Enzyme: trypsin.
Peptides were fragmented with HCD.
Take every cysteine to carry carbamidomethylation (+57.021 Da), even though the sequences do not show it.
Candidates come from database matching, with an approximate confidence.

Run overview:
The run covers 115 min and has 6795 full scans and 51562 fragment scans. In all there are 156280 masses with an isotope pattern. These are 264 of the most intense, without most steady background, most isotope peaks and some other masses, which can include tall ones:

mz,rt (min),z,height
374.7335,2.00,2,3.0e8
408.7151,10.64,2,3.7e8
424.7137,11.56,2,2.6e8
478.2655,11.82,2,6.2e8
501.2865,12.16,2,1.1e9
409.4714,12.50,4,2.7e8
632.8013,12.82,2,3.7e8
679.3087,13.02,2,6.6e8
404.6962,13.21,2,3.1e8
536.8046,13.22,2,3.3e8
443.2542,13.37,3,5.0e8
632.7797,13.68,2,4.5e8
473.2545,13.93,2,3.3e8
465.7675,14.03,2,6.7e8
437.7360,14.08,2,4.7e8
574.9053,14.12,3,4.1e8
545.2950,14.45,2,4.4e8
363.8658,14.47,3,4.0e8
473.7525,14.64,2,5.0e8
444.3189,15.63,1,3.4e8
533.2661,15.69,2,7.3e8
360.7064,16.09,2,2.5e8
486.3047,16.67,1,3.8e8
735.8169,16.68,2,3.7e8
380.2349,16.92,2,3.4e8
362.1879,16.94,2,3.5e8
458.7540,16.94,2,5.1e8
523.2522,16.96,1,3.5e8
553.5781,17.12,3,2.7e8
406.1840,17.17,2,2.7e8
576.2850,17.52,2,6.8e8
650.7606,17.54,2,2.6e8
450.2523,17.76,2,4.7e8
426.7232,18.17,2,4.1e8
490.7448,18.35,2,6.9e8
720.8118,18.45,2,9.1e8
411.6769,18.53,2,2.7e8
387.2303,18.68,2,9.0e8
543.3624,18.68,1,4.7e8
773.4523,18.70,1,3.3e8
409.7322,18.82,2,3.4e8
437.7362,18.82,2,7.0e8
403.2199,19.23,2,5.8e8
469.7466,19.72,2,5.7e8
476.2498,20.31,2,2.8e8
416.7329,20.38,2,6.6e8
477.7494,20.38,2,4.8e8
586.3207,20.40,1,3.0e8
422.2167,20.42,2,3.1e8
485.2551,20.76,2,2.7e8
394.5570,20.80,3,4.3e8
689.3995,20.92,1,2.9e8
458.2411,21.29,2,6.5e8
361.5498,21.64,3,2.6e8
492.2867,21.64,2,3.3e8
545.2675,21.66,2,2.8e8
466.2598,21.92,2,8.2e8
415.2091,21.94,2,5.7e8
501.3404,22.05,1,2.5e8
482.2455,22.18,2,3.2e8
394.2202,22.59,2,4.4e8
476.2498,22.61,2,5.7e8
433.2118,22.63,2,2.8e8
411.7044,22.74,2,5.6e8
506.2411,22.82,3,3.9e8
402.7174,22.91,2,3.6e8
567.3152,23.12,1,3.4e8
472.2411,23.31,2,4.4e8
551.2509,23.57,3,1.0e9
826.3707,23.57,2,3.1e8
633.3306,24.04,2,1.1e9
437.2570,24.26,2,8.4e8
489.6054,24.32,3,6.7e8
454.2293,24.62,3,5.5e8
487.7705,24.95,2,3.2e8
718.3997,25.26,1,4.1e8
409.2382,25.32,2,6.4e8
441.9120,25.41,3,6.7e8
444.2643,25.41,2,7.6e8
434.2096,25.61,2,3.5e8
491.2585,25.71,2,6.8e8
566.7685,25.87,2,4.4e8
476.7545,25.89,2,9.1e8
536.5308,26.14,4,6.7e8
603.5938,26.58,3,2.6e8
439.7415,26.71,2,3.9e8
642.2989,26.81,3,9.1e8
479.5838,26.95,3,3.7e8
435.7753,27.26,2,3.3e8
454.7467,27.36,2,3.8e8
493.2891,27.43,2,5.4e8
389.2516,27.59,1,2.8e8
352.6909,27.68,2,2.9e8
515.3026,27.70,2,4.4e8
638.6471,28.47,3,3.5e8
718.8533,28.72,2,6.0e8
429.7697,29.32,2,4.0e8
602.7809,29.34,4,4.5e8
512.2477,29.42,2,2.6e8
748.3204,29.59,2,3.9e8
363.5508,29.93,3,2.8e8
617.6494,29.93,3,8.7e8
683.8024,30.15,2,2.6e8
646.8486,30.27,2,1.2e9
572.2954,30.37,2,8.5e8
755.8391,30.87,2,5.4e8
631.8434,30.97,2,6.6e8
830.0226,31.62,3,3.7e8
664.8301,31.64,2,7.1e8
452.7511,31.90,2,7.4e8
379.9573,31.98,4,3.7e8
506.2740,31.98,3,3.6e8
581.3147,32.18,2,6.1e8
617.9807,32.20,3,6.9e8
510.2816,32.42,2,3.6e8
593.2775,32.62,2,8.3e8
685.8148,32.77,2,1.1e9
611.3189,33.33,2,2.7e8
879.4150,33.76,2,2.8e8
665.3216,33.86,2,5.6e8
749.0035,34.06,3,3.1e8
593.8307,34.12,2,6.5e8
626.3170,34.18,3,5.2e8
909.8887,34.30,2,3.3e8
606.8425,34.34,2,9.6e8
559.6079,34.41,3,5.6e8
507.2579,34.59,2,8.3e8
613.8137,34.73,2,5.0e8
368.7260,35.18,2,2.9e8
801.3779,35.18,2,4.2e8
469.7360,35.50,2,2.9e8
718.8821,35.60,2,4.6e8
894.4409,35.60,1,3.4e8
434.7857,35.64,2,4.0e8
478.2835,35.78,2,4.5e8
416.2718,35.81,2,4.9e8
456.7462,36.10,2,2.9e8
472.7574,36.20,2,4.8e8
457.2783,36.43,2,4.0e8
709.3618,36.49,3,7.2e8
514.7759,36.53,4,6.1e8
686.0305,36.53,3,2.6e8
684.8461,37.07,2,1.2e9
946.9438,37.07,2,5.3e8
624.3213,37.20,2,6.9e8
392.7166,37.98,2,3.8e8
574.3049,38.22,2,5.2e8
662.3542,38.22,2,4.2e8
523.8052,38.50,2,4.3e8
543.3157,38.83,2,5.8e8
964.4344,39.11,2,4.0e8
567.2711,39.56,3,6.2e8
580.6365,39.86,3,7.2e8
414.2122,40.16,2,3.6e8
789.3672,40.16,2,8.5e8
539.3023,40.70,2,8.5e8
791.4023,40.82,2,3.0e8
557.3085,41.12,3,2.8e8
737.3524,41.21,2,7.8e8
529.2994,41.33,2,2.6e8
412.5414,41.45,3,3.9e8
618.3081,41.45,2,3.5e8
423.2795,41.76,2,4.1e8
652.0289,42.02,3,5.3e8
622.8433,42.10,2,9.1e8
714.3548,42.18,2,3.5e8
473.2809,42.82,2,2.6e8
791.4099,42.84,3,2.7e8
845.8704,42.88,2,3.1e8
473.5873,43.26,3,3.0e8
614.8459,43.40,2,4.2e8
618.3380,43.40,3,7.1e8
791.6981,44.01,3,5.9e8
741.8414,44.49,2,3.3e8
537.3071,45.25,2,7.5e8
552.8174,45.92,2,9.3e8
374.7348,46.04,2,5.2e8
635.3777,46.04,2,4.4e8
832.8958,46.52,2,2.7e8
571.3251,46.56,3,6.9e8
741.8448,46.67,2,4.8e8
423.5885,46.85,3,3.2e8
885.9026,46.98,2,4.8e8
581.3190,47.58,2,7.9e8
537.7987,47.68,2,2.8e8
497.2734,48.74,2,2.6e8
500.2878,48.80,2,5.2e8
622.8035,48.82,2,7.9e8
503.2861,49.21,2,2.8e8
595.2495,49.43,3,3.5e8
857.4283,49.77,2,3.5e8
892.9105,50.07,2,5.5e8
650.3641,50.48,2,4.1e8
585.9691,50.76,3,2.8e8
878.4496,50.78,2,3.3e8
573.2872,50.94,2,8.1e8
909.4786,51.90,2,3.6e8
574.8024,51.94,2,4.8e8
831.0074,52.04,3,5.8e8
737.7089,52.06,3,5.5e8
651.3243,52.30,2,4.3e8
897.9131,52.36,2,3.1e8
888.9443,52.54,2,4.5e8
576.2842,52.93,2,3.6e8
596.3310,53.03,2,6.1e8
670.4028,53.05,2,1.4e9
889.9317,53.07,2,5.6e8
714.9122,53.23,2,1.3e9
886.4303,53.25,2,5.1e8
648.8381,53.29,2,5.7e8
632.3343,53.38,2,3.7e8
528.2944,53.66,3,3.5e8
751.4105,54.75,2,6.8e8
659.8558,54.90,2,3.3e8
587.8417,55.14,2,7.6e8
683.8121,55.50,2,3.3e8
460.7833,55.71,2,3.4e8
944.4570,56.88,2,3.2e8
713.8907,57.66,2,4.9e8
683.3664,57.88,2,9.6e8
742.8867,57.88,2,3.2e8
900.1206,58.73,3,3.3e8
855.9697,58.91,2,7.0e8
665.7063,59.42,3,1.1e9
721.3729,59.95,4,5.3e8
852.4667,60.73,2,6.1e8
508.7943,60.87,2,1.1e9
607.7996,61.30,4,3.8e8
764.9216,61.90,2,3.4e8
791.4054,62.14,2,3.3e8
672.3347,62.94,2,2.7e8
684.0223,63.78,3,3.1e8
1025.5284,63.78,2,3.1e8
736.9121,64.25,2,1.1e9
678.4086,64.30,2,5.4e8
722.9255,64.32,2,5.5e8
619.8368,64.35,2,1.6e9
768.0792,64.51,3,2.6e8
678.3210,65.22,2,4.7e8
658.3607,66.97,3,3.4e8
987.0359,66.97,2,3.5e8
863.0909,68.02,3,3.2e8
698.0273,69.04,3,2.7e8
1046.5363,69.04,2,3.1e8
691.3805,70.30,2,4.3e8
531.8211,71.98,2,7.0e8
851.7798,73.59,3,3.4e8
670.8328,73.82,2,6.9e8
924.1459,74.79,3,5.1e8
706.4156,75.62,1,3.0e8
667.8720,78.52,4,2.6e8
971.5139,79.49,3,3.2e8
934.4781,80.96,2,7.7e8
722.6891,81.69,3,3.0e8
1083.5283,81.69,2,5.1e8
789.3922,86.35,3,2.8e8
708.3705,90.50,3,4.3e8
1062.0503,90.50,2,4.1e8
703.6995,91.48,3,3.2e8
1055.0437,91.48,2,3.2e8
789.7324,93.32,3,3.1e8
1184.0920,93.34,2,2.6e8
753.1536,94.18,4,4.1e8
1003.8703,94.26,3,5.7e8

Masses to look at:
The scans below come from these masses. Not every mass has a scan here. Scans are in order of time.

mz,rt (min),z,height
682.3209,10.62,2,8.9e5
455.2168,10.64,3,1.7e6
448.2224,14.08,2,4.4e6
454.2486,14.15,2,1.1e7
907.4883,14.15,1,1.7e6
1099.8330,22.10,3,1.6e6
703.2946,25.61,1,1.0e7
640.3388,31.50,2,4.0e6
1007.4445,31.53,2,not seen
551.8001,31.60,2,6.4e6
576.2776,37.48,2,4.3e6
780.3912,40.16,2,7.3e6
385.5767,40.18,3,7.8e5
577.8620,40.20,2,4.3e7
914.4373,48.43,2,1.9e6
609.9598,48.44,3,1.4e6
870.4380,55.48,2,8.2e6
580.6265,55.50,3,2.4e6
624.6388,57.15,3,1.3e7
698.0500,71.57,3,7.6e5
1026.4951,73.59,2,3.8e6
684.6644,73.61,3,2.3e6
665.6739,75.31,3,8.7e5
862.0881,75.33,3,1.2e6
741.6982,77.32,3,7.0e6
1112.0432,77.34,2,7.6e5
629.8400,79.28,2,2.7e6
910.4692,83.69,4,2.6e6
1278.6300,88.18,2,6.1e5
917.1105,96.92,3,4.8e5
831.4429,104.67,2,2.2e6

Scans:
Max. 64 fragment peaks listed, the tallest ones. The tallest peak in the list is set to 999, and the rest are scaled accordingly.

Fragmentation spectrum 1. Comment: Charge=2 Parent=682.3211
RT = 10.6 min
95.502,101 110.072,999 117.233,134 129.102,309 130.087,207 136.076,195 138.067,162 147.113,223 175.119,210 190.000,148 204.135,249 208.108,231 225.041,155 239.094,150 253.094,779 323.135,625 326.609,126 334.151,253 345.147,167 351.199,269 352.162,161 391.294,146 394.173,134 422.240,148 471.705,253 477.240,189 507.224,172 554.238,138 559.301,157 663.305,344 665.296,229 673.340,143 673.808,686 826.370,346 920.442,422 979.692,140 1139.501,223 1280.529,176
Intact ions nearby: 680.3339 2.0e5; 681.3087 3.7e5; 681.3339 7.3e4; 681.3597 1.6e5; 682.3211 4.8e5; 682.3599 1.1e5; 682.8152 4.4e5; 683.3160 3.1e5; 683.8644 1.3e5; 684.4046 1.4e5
Peak identities: 147.113 (y_1) | 204.135 (y_2) | 351.199 (y_3) | 422.240 (y_4) | 559.301 (y_5) | 673.340 (y_6) | 253.094 (b_2) | 352.162 (b_3) | 554.238 (b_5) | 471.705 (b_8(2+)) | 507.224 (b_9(2+)) | 129.102 (y_1-H2O) | 130.087 (y_1-NH3) | 334.151 (b_3-H2O) | 394.173 (b_7-H2O(2+)) | 673.808 (prec-NH3(2+)) | 110.072 (imm. H)
Plausible peptides:
- HDVMAHNHAFGK, 99%

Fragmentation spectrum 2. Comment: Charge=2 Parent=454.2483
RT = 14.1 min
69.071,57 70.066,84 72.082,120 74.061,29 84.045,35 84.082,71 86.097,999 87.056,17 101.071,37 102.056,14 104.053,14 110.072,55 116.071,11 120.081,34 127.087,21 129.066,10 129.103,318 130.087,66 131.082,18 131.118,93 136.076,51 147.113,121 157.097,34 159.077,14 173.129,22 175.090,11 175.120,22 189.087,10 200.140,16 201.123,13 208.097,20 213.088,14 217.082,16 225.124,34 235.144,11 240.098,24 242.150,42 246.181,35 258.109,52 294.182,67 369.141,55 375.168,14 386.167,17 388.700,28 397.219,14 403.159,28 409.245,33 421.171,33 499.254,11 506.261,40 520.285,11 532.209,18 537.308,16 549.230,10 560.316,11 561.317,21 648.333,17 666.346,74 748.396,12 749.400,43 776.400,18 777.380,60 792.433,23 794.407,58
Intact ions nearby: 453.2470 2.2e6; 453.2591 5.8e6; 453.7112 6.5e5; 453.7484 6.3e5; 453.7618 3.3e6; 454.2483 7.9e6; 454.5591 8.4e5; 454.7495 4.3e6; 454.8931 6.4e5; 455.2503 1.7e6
Peak identities: 147.113 (y_1) | 246.181 (y_2) | 409.245 (y_3) | 537.308 (y_4) | 666.346 (y_5) | 794.407 (y_6) | 242.150 (b_2) | 499.254 (b_4) | 129.103 (y_1-H2O) | 130.087 (y_1-NH3) | 648.333 (y_5-H2O) | 776.400 (y_6-H2O) | 777.380 (y_6-NH3) | 388.700 (y_6-H2O(2+)) | 225.124 (b_2-NH3) | 240.098 (internal-QE-H2O) | 258.109 (internal-QE) | 386.167 (internal-QEQ) | 403.159 (internal-EQY-H2O) | 421.171 (internal-EQY) | 549.230 (internal-QEQY) | 72.082 (imm. V) | 84.045 (imm. E-H2O) | 84.082 (imm. K-NH3) | 86.097 (imm. L/I) | 101.071 (imm. Q) | 102.056 (imm. E) | 136.076 (imm. Y)
Plausible peptides:
- IQEQYVK, 99%

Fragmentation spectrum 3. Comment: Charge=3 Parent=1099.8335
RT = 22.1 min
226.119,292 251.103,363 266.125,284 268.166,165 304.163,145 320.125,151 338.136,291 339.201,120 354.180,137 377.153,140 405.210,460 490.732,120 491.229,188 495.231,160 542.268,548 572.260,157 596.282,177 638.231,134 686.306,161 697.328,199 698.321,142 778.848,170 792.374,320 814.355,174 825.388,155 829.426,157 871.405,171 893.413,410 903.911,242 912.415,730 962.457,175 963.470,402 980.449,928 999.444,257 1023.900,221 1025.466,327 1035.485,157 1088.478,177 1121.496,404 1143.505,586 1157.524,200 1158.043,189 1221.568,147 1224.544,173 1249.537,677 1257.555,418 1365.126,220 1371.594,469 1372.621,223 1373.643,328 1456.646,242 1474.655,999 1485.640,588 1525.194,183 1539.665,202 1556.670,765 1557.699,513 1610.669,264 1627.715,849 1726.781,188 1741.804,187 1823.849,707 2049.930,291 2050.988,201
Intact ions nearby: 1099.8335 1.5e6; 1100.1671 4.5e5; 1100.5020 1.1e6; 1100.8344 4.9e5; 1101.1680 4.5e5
Peak identities: 304.163 (y_2) | 405.210 (y_3) | 542.268 (y_4) | 792.374 (y_6) | 893.413 (y_7) | 980.449 (y_8) | 490.732 (y_8(2+)) | 1143.505 (y_9) | 572.260 (y_9(2+)) | 1257.555 (y_10) | 1371.594 (y_11) | 686.306 (y_11(2+)) | 1485.640 (y_12) | 1556.670 (y_13) | 778.848 (y_13(2+)) | 1627.715 (y_14) | 814.355 (y_14(2+)) | 1726.781 (y_15) | 1823.849 (y_16) | 912.415 (y_16(2+)) | 1157.524 (y_20(2+)) | 1221.568 (y_21(2+)) | 251.103 (b_2) | 338.136 (b_3) | 1121.496 (b_10) | 1249.537 (b_11) | 1474.655 (b_13) | 1741.804 (b_16) | 871.405 (b_16(2+)) | 1539.665 (y_13-NH3) | 1610.669 (y_14-NH3) | 903.911 (y_16-NH3(2+)) | 320.125 (b_3-H2O) | 1456.646 (b_13-H2O) | 226.119 (internal-QP) | 266.125 (internal-QH) | 268.166 (internal-PVA) | 339.201 (internal-PVAA) | 354.180 (internal-QPQ) | 495.231 (internal-TQHQ)
Plausible peptides:
- SYSSQTTTQHQPQPVAANNNYSTSYHTER, 99%

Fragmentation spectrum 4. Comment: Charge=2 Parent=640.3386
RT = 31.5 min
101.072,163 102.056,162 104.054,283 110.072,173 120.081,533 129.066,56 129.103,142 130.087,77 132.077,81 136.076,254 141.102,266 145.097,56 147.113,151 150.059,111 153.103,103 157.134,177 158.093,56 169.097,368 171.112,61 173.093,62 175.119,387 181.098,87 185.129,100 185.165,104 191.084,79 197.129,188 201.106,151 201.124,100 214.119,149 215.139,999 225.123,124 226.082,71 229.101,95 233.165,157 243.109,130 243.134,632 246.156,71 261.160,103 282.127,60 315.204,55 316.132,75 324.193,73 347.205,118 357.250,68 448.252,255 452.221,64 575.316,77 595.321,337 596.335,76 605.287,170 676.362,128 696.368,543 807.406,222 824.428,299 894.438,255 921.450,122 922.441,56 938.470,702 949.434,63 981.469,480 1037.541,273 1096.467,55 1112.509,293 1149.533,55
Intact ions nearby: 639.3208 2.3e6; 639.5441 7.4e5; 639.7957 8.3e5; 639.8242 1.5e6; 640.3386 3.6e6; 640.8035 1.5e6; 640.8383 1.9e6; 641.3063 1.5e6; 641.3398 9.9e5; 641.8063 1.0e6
Peak identities: 175.119 (y_1) | 246.156 (y_2) | 347.205 (y_3) | 448.252 (y_4) | 595.321 (y_5) | 696.368 (y_6) | 824.428 (y_7) | 938.470 (y_8) | 1037.541 (y_9) | 243.134 (b_2) | 158.093 (y_1-NH3) | 807.406 (y_7-NH3) | 921.450 (y_8-NH3) | 225.123 (b_2-H2O) | 324.193 (b_3-H2O) | 102.056 (a_1) | 215.139 (a_2) | 145.097 (internal-TA-CO) | 173.093 (internal-TA) | 214.119 (internal-VN) | 243.109 (internal-NQ) | 101.072 (imm. Q) | 120.081 (imm. F)
Plausible peptides:
- ELVNQTFTTAR, 99%

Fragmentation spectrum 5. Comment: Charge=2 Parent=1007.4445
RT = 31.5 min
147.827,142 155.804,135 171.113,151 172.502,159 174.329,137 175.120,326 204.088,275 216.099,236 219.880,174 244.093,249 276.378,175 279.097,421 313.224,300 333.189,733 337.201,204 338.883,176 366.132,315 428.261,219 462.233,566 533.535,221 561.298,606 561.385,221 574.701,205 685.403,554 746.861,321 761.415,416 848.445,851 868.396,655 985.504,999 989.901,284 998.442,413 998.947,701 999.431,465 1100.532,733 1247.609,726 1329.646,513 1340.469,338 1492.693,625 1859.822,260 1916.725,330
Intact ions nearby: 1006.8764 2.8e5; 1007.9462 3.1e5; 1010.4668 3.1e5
Peak identities: 175.120 (y_1) | 333.189 (y_3) | 462.233 (y_4) | 561.298 (y_5) | 761.415 (y_7) | 848.445 (y_8) | 985.504 (y_9) | 1100.532 (y_10) | 1247.609 (y_11) | 1492.693 (y_14) | 746.861 (y_14(2+)) | 868.396 (y_16(2+)) | 279.097 (b_2) | 998.442 (prec-H2O(2+)) | 216.099 (internal-NE-CO) | 244.093 (internal-NE) | 998.947 (prec-H2O(2+) M+1)
Plausible peptides:
- YDNEGSTFDHSSIVEGTR, 99%

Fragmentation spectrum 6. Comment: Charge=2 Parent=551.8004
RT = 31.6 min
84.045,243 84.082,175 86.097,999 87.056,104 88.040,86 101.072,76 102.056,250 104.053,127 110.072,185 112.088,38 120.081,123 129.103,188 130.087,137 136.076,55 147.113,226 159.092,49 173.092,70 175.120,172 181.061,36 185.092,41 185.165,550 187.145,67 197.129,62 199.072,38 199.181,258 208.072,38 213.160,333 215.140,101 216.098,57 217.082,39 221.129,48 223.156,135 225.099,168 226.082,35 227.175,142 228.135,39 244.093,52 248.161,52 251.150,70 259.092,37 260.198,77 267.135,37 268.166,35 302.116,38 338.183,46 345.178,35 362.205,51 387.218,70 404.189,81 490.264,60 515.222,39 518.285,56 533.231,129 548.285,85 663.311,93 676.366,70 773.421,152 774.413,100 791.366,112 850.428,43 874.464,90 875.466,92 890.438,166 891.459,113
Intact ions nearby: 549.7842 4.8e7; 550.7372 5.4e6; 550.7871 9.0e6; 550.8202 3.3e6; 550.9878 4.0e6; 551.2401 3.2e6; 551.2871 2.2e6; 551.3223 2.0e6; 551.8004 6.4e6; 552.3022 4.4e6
Peak identities: 147.113 (y_1) | 248.161 (y_2) | 362.205 (y_3) | 548.285 (y_4) | 663.311 (y_5) | 791.366 (y_6) | 890.438 (y_7) | 213.160 (b_2) | 129.103 (y_1-H2O) | 130.087 (y_1-NH3) | 345.178 (y_3-NH3) | 185.165 (a_2) | 84.045 (imm. Q-NH3) | 84.082 (imm. K-NH3) | 86.097 (imm. L/I) | 87.056 (imm. N) | 88.040 (imm. D) | 101.072 (imm. Q) | 159.092 (imm. W)
Plausible peptides:
- VLVQDWNTK, 99%
Likely co-fragmented peptide: LITPSVVSER [z=2] - 175.120 (y_1) | 227.175 (b_2) | 490.264 (y_4) | 676.366 (y_6) | 773.421 (y_7) | 874.464 (y_8)

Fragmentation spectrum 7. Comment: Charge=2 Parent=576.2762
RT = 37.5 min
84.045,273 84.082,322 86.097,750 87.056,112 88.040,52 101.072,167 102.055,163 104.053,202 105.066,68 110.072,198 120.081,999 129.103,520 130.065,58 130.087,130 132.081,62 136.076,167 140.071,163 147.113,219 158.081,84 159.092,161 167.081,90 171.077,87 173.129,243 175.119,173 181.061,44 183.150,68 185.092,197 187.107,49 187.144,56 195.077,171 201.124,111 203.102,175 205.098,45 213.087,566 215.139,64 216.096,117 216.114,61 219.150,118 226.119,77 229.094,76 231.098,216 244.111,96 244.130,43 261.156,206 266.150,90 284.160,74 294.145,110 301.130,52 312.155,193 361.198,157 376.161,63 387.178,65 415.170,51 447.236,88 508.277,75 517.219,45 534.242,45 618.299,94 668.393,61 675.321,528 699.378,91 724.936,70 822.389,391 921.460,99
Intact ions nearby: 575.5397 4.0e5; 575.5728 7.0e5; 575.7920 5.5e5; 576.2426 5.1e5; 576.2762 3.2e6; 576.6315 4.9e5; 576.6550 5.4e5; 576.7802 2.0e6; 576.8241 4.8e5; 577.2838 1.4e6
Peak identities: 147.113 (y_1) | 261.156 (y_2) | 447.236 (y_3) | 618.299 (y_5) | 675.321 (y_6) | 822.389 (y_7) | 921.460 (y_8) | 231.098 (b_2) | 129.103 (y_1-H2O) | 130.087 (y_1-NH3) | 244.130 (y_2-NH3) | 213.087 (b_2-H2O) | 312.155 (b_3-H2O) | 102.055 (a_1) | 203.102 (a_2) | 173.129 (internal-TV-CO) | 201.124 (internal-TV) | 205.098 (internal-FG) | 229.094 (internal-GGN) | 301.130 (internal-NW) | 376.161 (internal-FGGN) | 415.170 (internal-NWN) | 84.045 (imm. E-H2O) | 84.082 (imm. K-NH3) | 87.056 (imm. N) | 120.081 (imm. F) | 159.092 (imm. W)
Plausible peptides:
- ETVFGGNWNK, 99%

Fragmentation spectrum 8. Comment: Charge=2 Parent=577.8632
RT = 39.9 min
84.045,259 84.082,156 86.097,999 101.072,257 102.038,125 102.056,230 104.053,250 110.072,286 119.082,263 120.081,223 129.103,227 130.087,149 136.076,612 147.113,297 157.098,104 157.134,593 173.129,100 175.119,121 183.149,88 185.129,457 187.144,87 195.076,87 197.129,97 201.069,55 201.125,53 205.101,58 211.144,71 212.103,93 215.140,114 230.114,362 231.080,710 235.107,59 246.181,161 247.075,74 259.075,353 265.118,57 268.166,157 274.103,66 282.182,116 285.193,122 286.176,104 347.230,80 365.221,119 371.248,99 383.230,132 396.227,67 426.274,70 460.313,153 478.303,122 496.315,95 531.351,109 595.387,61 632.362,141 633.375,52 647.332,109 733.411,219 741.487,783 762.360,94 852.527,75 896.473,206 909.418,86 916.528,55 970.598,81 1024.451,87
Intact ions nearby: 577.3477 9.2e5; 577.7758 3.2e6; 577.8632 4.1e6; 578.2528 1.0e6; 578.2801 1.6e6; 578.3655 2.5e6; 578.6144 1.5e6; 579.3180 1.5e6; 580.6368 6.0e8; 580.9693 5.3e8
Peak identities: 147.113 (y_1) | 246.181 (y_2) | 460.313 (y_4) | 531.351 (y_5) | 741.487 (y_7) | 371.248 (y_7(2+)) | 970.598 (y_9) | 185.129 (b_2) | 286.176 (b_3) | 129.103 (y_1-H2O) | 130.087 (y_1-NH3) | 852.527 (y_8-NH3) | 426.274 (y_8-H2O(2+)) | 268.166 (b_3-H2O) | 396.227 (b_4-H2O) | 157.134 (a_2) | 282.182 (internal-PIA) | 383.230 (internal-PIAT) | 496.315 (internal-PIATI) | 84.045 (imm. Q-NH3) | 84.082 (imm. K-NH3) | 86.097 (imm. L/I) | 101.072 (imm. Q)
Plausible peptides:
- ALTQPIATIVK, 99%

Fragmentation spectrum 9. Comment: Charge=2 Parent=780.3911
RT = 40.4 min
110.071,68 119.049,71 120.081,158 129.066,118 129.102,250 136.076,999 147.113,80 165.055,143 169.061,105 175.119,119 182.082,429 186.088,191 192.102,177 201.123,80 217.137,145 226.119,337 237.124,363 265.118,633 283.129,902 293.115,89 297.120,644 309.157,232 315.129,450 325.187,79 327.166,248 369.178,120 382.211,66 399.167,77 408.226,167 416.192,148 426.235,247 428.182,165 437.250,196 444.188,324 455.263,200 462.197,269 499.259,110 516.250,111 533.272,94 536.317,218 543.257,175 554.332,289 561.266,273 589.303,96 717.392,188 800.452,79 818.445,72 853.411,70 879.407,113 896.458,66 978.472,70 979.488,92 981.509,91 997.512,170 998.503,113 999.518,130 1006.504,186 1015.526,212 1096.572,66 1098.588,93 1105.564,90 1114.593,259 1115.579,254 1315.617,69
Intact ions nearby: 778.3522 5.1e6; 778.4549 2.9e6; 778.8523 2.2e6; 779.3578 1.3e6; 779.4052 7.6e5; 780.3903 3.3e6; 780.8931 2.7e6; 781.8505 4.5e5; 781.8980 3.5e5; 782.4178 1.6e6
Peak identities: 182.082 (y_1) | 283.129 (y_2) | 999.518 (y_8) | 1098.588 (y_9) | 315.129 (b_3) | 462.197 (b_4) | 561.266 (b_5) | 1015.526 (b_9) | 1114.593 (b_10) | 265.118 (y_2-H2O) | 428.182 (y_3-H2O) | 853.411 (y_7-H2O) | 981.509 (y_8-H2O) | 169.061 (b_2-H2O) | 297.120 (b_3-H2O) | 444.188 (b_4-H2O) | 543.257 (b_5-H2O) | 896.458 (b_8-H2O) | 997.512 (b_9-H2O) | 998.503 (b_9-NH3) | 499.259 (b_9-H2O(2+)) | 1096.572 (b_10-H2O) | 533.272 (a_5) | 186.088 (internal-GQ) | 201.123 (internal-TV) | 226.119 (internal-PQ) | 309.157 (internal-PQT-H2O) | 327.166 (internal-PQT) | 426.235 (internal-PQTV) | 455.263 (internal-KPQT) | 589.303 (internal-PQTVY) | 120.081 (imm. F) | 136.076 (imm. Y)
Plausible peptides:
- EGQFVKPQTVYTY, 99%

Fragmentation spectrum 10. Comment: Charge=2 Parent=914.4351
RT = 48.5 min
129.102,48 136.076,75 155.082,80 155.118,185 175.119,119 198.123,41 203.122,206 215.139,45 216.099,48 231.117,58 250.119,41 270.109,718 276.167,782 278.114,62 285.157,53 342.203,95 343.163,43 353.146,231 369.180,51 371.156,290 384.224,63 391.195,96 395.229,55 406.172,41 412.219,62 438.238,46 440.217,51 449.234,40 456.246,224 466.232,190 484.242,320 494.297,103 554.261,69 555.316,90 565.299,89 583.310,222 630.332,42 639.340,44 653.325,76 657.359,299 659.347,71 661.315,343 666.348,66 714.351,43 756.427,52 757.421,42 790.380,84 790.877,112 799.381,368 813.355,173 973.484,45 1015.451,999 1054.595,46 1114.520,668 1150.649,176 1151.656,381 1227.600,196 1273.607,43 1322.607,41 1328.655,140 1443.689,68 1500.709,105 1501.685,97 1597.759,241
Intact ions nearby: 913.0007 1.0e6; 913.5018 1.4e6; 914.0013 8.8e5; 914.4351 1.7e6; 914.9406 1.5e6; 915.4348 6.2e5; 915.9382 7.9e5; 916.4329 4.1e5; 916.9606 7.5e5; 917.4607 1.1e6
Peak identities: 175.119 (y_1) | 276.167 (y_2) | 391.195 (y_3) | 554.261 (y_4) | 653.325 (y_5) | 813.355 (y_6) | 1015.451 (y_8) | 1114.520 (y_9) | 1227.600 (y_10) | 1328.655 (y_11) | 1443.689 (y_12) | 1500.709 (y_13) | 1597.759 (y_14) | 799.381 (y_14(2+)) | 231.117 (b_2) | 714.351 (b_7) | 790.380 (y_14-H2O(2+)) | 790.877 (y_14-NH3(2+)) | 203.122 (a_2) | 155.082 (internal-PG) | 215.139 (internal-TL) | 270.109 (internal-PGD) | 371.156 (internal-PGDT) | 484.242 (internal-PGDTL) | 583.310 (internal-PGDTLV) | 136.076 (imm. Y)
Plausible peptides:
- VMPGDTLVTTCVYDTR, 99%

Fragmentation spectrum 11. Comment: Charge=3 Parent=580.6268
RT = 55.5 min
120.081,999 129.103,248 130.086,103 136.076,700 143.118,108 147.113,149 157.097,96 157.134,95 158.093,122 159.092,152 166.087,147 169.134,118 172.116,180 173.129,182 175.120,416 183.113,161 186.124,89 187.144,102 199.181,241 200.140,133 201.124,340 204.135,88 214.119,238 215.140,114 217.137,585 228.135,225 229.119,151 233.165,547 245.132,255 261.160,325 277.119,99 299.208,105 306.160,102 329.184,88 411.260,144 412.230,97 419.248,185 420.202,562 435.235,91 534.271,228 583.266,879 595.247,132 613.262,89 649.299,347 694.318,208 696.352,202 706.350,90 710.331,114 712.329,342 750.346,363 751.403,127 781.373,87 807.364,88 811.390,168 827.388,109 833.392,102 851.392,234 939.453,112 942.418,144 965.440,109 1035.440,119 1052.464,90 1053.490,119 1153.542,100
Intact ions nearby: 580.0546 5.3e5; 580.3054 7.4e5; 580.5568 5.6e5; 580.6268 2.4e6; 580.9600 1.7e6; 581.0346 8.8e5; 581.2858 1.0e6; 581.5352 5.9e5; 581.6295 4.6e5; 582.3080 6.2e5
Peak identities: 175.120 (y_1) | 306.160 (y_2) | 419.248 (y_3) | 534.271 (y_4) | 649.299 (y_5) | 750.346 (y_6) | 851.392 (y_7) | 965.440 (y_8) | 1052.464 (y_9) | 261.160 (b_2) | 158.093 (y_1-NH3) | 1035.440 (y_9-NH3) | 233.165 (a_2) | 214.119 (internal-VGG) | 228.135 (internal-GGL) | 329.184 (internal-GGLT) | 120.081 (imm. F)
Plausible peptides:
- IFVGGLTSNTTDDLMR, 99%

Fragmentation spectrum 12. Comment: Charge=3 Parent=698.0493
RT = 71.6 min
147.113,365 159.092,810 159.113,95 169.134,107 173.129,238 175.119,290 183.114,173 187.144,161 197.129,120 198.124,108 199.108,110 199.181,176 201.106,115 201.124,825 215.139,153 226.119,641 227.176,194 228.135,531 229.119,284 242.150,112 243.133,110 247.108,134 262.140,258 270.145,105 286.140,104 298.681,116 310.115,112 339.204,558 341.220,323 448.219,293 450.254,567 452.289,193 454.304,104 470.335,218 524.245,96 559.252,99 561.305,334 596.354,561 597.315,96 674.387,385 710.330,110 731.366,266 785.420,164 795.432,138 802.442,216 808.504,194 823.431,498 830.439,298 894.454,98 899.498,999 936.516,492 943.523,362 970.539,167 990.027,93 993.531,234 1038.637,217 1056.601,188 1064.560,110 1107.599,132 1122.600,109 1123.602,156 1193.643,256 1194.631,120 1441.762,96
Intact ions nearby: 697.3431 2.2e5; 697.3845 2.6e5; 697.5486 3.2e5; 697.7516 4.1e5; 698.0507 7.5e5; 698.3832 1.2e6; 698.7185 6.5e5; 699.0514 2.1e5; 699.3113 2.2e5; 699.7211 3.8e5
Peak identities: 147.113 (y_1) | 262.140 (y_2) | 448.219 (y_3) | 561.305 (y_4) | 674.387 (y_5) | 802.442 (y_6) | 899.498 (y_7) | 450.254 (y_7(2+)) | 970.539 (y_8) | 1441.762 (y_12) | 990.027 (y_17(2+)) | 201.124 (b_2) | 823.431 (b_8) | 936.516 (b_9) | 1122.600 (b_10) | 1193.643 (b_11) | 597.315 (b_11(2+)) | 785.420 (y_6-NH3) | 183.114 (b_2-H2O) | 173.129 (a_2) | 795.432 (a_8) | 187.144 (internal-LT-CO) | 197.129 (internal-LT-H2O) | 198.124 (internal-PQ-CO) | 199.181 (internal-IL-CO) | 215.139 (internal-LT) | 226.119 (internal-PQ) | 227.176 (internal-IL) | 229.119 (internal-DL) | 242.150 (internal-QI) | 286.140 (internal-GDL) | 310.115 (internal-HGD) | 339.204 (internal-PQI) | 452.289 (internal-PQIL) | 159.092 (imm. W)
Plausible peptides:
- ISVLTHGDLWAPQILWDK, 99%

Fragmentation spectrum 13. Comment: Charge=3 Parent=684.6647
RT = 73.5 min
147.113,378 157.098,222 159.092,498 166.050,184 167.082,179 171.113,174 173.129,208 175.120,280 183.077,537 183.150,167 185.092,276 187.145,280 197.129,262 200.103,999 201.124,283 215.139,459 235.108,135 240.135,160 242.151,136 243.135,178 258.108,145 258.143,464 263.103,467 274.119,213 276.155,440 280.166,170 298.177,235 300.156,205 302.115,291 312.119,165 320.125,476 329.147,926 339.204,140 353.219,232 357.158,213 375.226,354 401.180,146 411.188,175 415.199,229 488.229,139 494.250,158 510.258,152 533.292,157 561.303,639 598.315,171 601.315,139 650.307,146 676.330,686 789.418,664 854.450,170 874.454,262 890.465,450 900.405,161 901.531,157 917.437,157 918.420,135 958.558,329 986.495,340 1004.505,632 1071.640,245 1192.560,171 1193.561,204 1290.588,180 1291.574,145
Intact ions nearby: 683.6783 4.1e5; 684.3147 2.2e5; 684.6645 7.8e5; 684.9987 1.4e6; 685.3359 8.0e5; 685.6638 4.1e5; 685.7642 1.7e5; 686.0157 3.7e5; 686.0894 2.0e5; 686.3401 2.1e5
Peak identities: 147.113 (y_1) | 276.155 (y_2) | 375.226 (y_3) | 561.303 (y_4) | 676.330 (y_5) | 789.418 (y_6) | 890.465 (y_7) | 1004.505 (y_8) | 1192.560 (y_10) | 200.103 (b_2) | 329.147 (b_3) | 598.315 (b_6) | 917.437 (b_9) | 258.143 (y_2-H2O) | 986.495 (y_8-H2O) | 494.250 (y_8-NH3(2+)) | 918.420 (y_16-NH3(2+)) | 183.077 (b_2-NH3) | 312.119 (b_3-NH3) | 900.405 (b_9-NH3) | 157.098 (internal-GV) | 171.113 (internal-IG) | 187.145 (internal-TL-CO) | 197.129 (internal-TL-H2O) | 215.139 (internal-TL) | 235.108 (internal-FD-CO) | 243.135 (internal-EI) | 258.108 (internal-QE) | 263.103 (internal-FD) | 274.119 (internal-DW-CO) | 300.156 (internal-EIG) | 302.115 (internal-DW) | 320.125 (internal-FDG) | 401.180 (internal-DWV) | 415.199 (internal-LDW) | 159.092 (imm. W) | 1193.561 (y_10 M+1)
Plausible peptides:
- AQEIGVFDGMNTLDWVEK, 99%

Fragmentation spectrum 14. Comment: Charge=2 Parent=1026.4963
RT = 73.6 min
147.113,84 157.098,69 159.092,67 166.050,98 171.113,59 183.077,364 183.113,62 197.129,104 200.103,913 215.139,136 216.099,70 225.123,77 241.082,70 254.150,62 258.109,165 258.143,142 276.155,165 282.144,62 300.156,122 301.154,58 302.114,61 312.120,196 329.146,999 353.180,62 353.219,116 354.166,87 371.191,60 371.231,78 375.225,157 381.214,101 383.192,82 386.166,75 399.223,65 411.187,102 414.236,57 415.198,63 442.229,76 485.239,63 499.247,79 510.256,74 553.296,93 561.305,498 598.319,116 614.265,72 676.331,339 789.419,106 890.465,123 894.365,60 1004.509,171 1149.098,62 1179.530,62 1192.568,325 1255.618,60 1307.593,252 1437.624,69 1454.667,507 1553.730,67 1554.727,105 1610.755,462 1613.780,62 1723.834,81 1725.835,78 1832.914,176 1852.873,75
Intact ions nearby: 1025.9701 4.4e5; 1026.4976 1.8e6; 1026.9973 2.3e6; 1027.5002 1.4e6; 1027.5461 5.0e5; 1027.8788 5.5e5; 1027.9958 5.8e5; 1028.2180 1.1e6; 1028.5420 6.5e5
The same neutral mass as scan 13, in a different charge state and at about the same time. Recurring here: scan 13's y_2, y_3, y_4, y_5, y_6, y_7, y_8 and y_10.
Peak identities: 147.113 (y_1) | 276.155 (y_2) | 375.225 (y_3) | 561.305 (y_4) | 676.331 (y_5) | 789.419 (y_6) | 890.465 (y_7) | 1004.509 (y_8) | 1192.568 (y_10) | 1307.593 (y_11) | 1454.667 (y_12) | 1553.730 (y_13) | 1610.755 (y_14) | 1723.834 (y_15) | 1852.873 (y_16) | 200.103 (b_2) | 329.146 (b_3) | 442.229 (b_4) | 499.247 (b_5) | 598.319 (b_6) | 258.143 (y_2-H2O) | 1437.624 (y_12-NH3) | 183.077 (b_2-NH3) | 312.120 (b_3-NH3) | 301.154 (a_3) | 414.236 (a_4) | 157.098 (internal-GV) | 171.113 (internal-IG) | 197.129 (internal-TL-H2O) | 215.139 (internal-TL) | 216.099 (internal-NT) | 258.109 (internal-QE) | 282.144 (internal-EIG-H2O) | 300.156 (internal-EIG) | 302.114 (internal-DW) | 353.180 (internal-QEI-H2O) | 371.191 (internal-QEI) | 399.223 (internal-EIGV) | 415.198 (internal-LDW) | 159.092 (imm. W) | 1554.727 (y_13 M+1)
Plausible peptides:
- AQEIGVFDGMNTLDWVEK, 99%

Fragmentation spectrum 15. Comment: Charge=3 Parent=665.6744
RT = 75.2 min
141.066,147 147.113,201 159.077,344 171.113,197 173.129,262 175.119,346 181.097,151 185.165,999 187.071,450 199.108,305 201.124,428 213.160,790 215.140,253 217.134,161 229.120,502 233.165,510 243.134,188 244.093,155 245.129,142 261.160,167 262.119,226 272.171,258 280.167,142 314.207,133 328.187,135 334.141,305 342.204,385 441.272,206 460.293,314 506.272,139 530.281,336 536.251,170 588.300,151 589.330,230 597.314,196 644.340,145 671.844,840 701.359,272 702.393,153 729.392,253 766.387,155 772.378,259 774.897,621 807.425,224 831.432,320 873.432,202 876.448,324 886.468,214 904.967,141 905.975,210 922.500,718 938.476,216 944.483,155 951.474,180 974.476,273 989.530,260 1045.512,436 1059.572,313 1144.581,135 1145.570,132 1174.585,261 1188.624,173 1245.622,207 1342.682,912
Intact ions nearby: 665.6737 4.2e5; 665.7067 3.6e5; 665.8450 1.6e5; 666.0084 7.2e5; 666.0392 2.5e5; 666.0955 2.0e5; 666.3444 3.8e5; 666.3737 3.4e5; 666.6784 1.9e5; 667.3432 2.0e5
Peak identities: 175.119 (y_1) | 460.293 (y_4) | 589.330 (y_5) | 922.500 (y_8) | 1059.572 (y_9) | 530.281 (y_9(2+)) | 1174.585 (y_10) | 644.340 (y_11(2+)) | 701.359 (y_12(2+)) | 774.897 (y_13(2+)) | 831.432 (y_14(2+)) | 904.967 (y_15(2+)) | 187.071 (b_2) | 334.141 (b_3) | 766.387 (y_13-NH3(2+)) | 159.077 (a_2)
Plausible peptides:
- GEFLFNIDHGYLEALTR, 99%

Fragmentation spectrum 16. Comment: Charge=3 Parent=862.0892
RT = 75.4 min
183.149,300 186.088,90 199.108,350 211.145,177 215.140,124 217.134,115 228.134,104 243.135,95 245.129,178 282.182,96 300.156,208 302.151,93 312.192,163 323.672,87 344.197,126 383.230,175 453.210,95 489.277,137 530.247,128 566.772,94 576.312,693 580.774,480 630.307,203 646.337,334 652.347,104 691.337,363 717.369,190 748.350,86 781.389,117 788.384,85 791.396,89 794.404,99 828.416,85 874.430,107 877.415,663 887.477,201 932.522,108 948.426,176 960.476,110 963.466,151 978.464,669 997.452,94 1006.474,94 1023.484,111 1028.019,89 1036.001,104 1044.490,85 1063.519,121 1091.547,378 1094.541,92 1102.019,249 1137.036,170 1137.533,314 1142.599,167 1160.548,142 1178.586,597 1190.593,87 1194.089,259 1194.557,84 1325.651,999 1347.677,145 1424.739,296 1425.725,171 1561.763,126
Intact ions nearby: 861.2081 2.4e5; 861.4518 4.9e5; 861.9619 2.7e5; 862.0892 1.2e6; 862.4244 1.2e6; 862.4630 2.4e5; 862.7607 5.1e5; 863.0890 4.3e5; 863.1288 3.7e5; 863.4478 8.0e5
Peak identities: 489.277 (y_5) | 576.312 (y_6) | 691.337 (y_7) | 877.415 (y_8) | 978.464 (y_9) | 1091.547 (y_10) | 1178.586 (y_11) | 1325.651 (y_12) | 1424.739 (y_13) | 1561.763 (y_14) | 781.389 (y_14(2+)) | 1044.490 (y_18(2+)) | 1137.036 (y_20(2+)) | 199.108 (b_2) | 312.192 (b_3) | 383.230 (b_4) | 1023.484 (b_9) | 1160.548 (b_10) | 580.774 (b_10(2+)) | 630.307 (b_11(2+)) | 344.197 (y_3-NH3) | 183.149 (internal-PI-CO) | 186.088 (internal-AN) | 211.145 (internal-PI) | 215.140 (internal-LT) | 282.182 (internal-PIA) | 453.210 (internal-SEHV) | 1137.533 (y_20(2+) M+1)
Plausible peptides:
- TPIANYFSEHVFSLTWDSGASVR, 99%

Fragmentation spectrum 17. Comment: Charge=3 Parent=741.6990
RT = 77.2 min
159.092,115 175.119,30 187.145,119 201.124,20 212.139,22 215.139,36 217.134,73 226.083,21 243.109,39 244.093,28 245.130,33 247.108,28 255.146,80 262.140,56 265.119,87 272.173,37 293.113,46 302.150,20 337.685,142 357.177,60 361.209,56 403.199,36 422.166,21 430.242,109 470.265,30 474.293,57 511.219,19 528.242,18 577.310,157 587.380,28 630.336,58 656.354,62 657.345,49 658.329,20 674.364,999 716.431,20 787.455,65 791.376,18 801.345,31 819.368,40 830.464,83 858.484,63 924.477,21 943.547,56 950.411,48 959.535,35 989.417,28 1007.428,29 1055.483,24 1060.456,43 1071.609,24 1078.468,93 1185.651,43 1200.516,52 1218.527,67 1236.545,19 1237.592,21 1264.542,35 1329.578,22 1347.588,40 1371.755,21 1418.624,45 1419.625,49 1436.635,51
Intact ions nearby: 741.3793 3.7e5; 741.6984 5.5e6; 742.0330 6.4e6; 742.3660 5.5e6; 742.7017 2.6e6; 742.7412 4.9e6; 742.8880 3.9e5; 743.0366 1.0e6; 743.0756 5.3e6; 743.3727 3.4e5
Peak identities: 175.119 (y_1) | 272.173 (y_2) | 430.242 (y_4) | 577.310 (y_5) | 674.364 (y_6) | 337.685 (y_6(2+)) | 787.455 (y_7) | 858.484 (y_8) | 959.535 (y_9) | 293.113 (b_2) | 819.368 (b_6) | 950.411 (b_7) | 1007.428 (b_8) | 1078.468 (b_9) | 1264.542 (b_10) | 1436.635 (b_12) | 255.146 (y_2-NH3) | 656.354 (y_6-H2O) | 989.417 (b_8-H2O) | 1060.456 (b_9-H2O) | 1347.588 (b_11-H2O) | 1418.624 (b_12-H2O) | 265.119 (a_2) | 791.376 (a_6) | 1236.545 (a_10) | 217.134 (internal-PF-CO) | 245.130 (internal-PF) | 302.150 (internal-PFG) | 403.199 (internal-PFGT) | 159.092 (imm. W) | 1419.625 (b_12-H2O M+1)
Plausible peptides:
- EYFLEHMGAWTAIPFGTPR, 99%

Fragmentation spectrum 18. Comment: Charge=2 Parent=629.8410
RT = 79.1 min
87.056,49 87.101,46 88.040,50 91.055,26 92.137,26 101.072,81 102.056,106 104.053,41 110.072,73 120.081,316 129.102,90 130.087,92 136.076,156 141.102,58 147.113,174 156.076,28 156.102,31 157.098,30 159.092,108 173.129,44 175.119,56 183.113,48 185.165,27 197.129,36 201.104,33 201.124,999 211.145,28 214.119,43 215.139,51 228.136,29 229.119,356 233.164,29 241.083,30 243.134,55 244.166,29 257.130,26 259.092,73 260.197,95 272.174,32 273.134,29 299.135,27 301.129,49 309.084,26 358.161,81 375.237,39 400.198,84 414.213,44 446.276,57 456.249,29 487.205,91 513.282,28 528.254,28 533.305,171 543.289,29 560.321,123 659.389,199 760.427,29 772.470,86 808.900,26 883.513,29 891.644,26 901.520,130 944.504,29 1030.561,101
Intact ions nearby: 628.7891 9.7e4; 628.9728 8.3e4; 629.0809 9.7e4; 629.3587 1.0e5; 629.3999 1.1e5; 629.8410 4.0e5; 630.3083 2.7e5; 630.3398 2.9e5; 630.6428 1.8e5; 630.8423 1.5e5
Peak identities: 147.113 (y_1) | 260.197 (y_2) | 446.276 (y_3) | 560.321 (y_4) | 659.389 (y_5) | 772.470 (y_6) | 901.520 (y_7) | 1030.561 (y_8) | 229.119 (b_2) | 358.161 (b_3) | 487.205 (b_4) | 129.102 (y_1-H2O) | 130.087 (y_1-NH3) | 543.289 (y_4-NH3) | 883.513 (y_7-H2O) | 88.040 (a_1) | 201.124 (a_2) | 214.119 (internal-VN) | 215.139 (internal-LE-CO) | 241.083 (internal-EE-H2O) | 243.134 (internal-LE) | 259.092 (internal-EE) | 273.134 (internal-NW-CO) | 301.129 (internal-NW) | 400.198 (internal-VNW) | 414.213 (internal-NWI) | 456.249 (internal-EIVN) | 513.282 (internal-IVNW) | 87.056 (imm. N) | 102.056 (imm. E) | 159.092 (imm. W)
Plausible peptides:
- DLEEIVNWIK, 99%

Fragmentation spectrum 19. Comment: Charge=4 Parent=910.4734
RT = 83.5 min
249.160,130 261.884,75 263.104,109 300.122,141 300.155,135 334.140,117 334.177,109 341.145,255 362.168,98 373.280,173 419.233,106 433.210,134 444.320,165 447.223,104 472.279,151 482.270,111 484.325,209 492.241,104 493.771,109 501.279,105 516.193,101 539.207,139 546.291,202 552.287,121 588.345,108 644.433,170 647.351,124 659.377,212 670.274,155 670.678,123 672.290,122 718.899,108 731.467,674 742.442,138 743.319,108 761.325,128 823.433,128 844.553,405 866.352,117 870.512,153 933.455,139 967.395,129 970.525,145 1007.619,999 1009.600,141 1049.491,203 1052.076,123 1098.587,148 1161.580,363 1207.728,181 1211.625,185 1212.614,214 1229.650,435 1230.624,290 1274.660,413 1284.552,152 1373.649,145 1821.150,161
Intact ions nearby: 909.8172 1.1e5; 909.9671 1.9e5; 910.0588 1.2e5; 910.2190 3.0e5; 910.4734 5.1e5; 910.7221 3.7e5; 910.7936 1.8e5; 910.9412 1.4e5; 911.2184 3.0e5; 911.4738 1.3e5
Peak identities: 373.280 (y_3) | 444.320 (y_4) | 644.433 (y_6) | 731.467 (y_7) | 844.553 (y_8) | 1007.619 (y_9) | 1207.728 (y_11) | 1229.650 (b_14) | 552.287 (b_7-NH3) | 823.433 (b_10-NH3) | 1211.625 (b_14-H2O) | 1212.614 (b_14-NH3) | 341.145 (internal-PQD) | 419.233 (internal-LGTF)
Plausible peptides:
- LGGLGGNLGTFGANPQDSNQVDTSETVYISSLALLK at M+2, 50%

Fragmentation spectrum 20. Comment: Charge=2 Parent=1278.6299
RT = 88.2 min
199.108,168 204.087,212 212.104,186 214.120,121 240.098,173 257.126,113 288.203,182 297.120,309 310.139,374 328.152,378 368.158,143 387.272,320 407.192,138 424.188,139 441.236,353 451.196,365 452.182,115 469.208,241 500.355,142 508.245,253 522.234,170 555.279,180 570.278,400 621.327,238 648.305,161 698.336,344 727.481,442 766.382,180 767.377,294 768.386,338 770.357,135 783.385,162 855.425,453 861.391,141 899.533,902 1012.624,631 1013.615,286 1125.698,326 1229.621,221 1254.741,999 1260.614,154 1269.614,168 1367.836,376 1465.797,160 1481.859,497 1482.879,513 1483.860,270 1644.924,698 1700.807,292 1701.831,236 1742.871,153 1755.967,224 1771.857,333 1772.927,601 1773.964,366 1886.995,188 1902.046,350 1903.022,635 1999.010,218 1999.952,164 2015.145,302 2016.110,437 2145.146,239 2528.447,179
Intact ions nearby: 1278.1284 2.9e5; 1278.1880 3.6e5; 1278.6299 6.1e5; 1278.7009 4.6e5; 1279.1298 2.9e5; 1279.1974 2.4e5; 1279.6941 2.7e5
Peak identities: 407.192 (y_3) | 508.245 (y_4) | 621.327 (y_5) | 768.386 (y_6) | 1229.621 (y_10) | 1771.857 (y_15) | 1999.010 (y_17) | 257.126 (b_2) | 855.425 (b_9) | 1700.807 (b_16) | 240.098 (b_2-NH3) | 297.120 (b_3-NH3) | 368.158 (b_4-NH3) | 469.208 (b_5-NH3) | 766.382 (b_8-H2O) | 767.377 (b_8-NH3) | 1269.614 (prec-NH3(2+))
Plausible peptides:
- QQGATANLAEDNLNFLSFLTMEK at M+1, 90%

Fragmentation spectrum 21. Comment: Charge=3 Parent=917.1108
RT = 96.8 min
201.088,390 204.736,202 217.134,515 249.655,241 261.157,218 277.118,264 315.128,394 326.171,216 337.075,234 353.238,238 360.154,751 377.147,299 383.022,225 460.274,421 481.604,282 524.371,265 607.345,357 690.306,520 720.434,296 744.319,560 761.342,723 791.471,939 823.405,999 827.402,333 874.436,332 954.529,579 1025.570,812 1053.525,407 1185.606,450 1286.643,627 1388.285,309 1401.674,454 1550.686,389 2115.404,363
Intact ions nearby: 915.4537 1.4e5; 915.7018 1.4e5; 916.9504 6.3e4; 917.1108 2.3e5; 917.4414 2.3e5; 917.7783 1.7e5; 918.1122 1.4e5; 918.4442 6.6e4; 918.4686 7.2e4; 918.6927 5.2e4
Peak identities: 460.274 (y_4) | 607.345 (y_5) | 720.434 (y_6) | 791.471 (y_7) | 954.529 (y_8) | 1025.570 (y_9) | 1185.606 (y_10) | 1286.643 (y_11) | 1401.674 (y_12) | 823.405 (y_14(2+)) | 201.088 (b_2) | 315.128 (b_3) | 690.306 (b_6) | 761.342 (b_7) | 874.436 (b_8) | 744.319 (b_7-NH3) | 277.118 (internal-FE) | 360.154 (internal-PFD) | 377.147 (internal-NFD)
Plausible peptides:
- AENFDLAITEPFDTCAYALFEAIK, 99%

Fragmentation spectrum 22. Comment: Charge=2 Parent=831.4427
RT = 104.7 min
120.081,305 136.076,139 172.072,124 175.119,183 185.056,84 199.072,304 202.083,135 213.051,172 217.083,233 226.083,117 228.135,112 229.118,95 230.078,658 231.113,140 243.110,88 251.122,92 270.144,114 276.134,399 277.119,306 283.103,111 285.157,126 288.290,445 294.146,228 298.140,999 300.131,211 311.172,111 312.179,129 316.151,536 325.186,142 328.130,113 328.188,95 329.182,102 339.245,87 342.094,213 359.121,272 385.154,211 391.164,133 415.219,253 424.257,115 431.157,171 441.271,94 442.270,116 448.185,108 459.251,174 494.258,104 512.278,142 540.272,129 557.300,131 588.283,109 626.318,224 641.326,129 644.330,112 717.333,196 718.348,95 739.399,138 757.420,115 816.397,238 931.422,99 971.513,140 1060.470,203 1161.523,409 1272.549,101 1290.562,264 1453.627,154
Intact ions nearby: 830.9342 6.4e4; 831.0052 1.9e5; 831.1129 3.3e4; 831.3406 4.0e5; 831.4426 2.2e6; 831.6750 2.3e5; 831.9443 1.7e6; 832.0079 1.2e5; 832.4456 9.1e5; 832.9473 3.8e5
Peak identities: 294.146 (y_2) | 217.083 (b_2) | 316.151 (b_3) | 415.219 (b_4) | 644.330 (b_6) | 757.420 (b_7) | 971.513 (b_9) | 276.134 (y_2-H2O) | 277.119 (y_2-NH3) | 391.164 (y_3-NH3) | 448.185 (y_4-NH3) | 199.072 (b_2-H2O) | 298.140 (b_3-H2O) | 626.318 (b_6-H2O) | 739.399 (b_7-H2O) | 285.157 (internal-LGN) | 300.131 (internal-GNQ) | 311.172 (internal-VQT-H2O) | 328.188 (internal-LVD) | 329.182 (internal-VQT) | 441.271 (internal-LVDL) | 442.270 (internal-VQTL) | 120.081 (imm. F)
Plausible peptides:
- DTVVQTLVDLLGNQF, 99%
Likely co-fragmented peptide: DNEFMTADNYETEDVEEFHR [z=3] - 175.119 (y_1) | 230.078 (b_2) | 312.179 (y_2) | 359.121 (b_3) | 459.251 (y_3) | 717.333 (y_5) | 1060.470 (y_8) | 1161.523 (y_9) | 1290.562 (y_10) | 1453.627 (y_11)

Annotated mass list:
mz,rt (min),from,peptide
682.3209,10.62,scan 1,HDVMAHNHAFGK
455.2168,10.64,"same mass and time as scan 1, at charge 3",HDVMAHNHAFGK
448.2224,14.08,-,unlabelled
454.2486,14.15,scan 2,IQEQYVK
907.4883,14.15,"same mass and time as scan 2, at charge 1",IQEQYVK
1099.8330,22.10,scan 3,SYSSQTTTQHQPQPVAANNNYSTSYHTER
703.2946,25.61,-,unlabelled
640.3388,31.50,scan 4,ELVNQTFTTAR
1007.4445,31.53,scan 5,YDNEGSTFDHSSIVEGTR
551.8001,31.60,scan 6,VLVQDWNTK
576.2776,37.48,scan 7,ETVFGGNWNK
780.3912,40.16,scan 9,EGQFVKPQTVYTY
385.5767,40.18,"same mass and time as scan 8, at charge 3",ALTQPIATIVK
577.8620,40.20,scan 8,ALTQPIATIVK
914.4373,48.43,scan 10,VMPGDTLVTTCVYDTR
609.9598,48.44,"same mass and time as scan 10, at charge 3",VMPGDTLVTTCVYDTR
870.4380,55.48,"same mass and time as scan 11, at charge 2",IFVGGLTSNTTDDLMR
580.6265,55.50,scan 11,IFVGGLTSNTTDDLMR
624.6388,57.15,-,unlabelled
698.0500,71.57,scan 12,ISVLTHGDLWAPQILWDK
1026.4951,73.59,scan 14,AQEIGVFDGMNTLDWVEK
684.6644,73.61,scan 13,AQEIGVFDGMNTLDWVEK
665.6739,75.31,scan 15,GEFLFNIDHGYLEALTR
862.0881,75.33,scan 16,TPIANYFSEHVFSLTWDSGASVR
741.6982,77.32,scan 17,EYFLEHMGAWTAIPFGTPR
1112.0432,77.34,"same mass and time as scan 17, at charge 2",EYFLEHMGAWTAIPFGTPR
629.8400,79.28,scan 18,DLEEIVNWIK
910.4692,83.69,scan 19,LGGLGGNLGTFGANPQDSNQVDTSETVYISSLALLK at M+2 (uncertain)
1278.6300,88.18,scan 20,QQGATANLAEDNLNFLSFLTMEK at M+1
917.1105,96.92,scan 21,AENFDLAITEPFDTCAYALFEAIK
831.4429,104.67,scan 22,DTVVQTLVDLLGNQF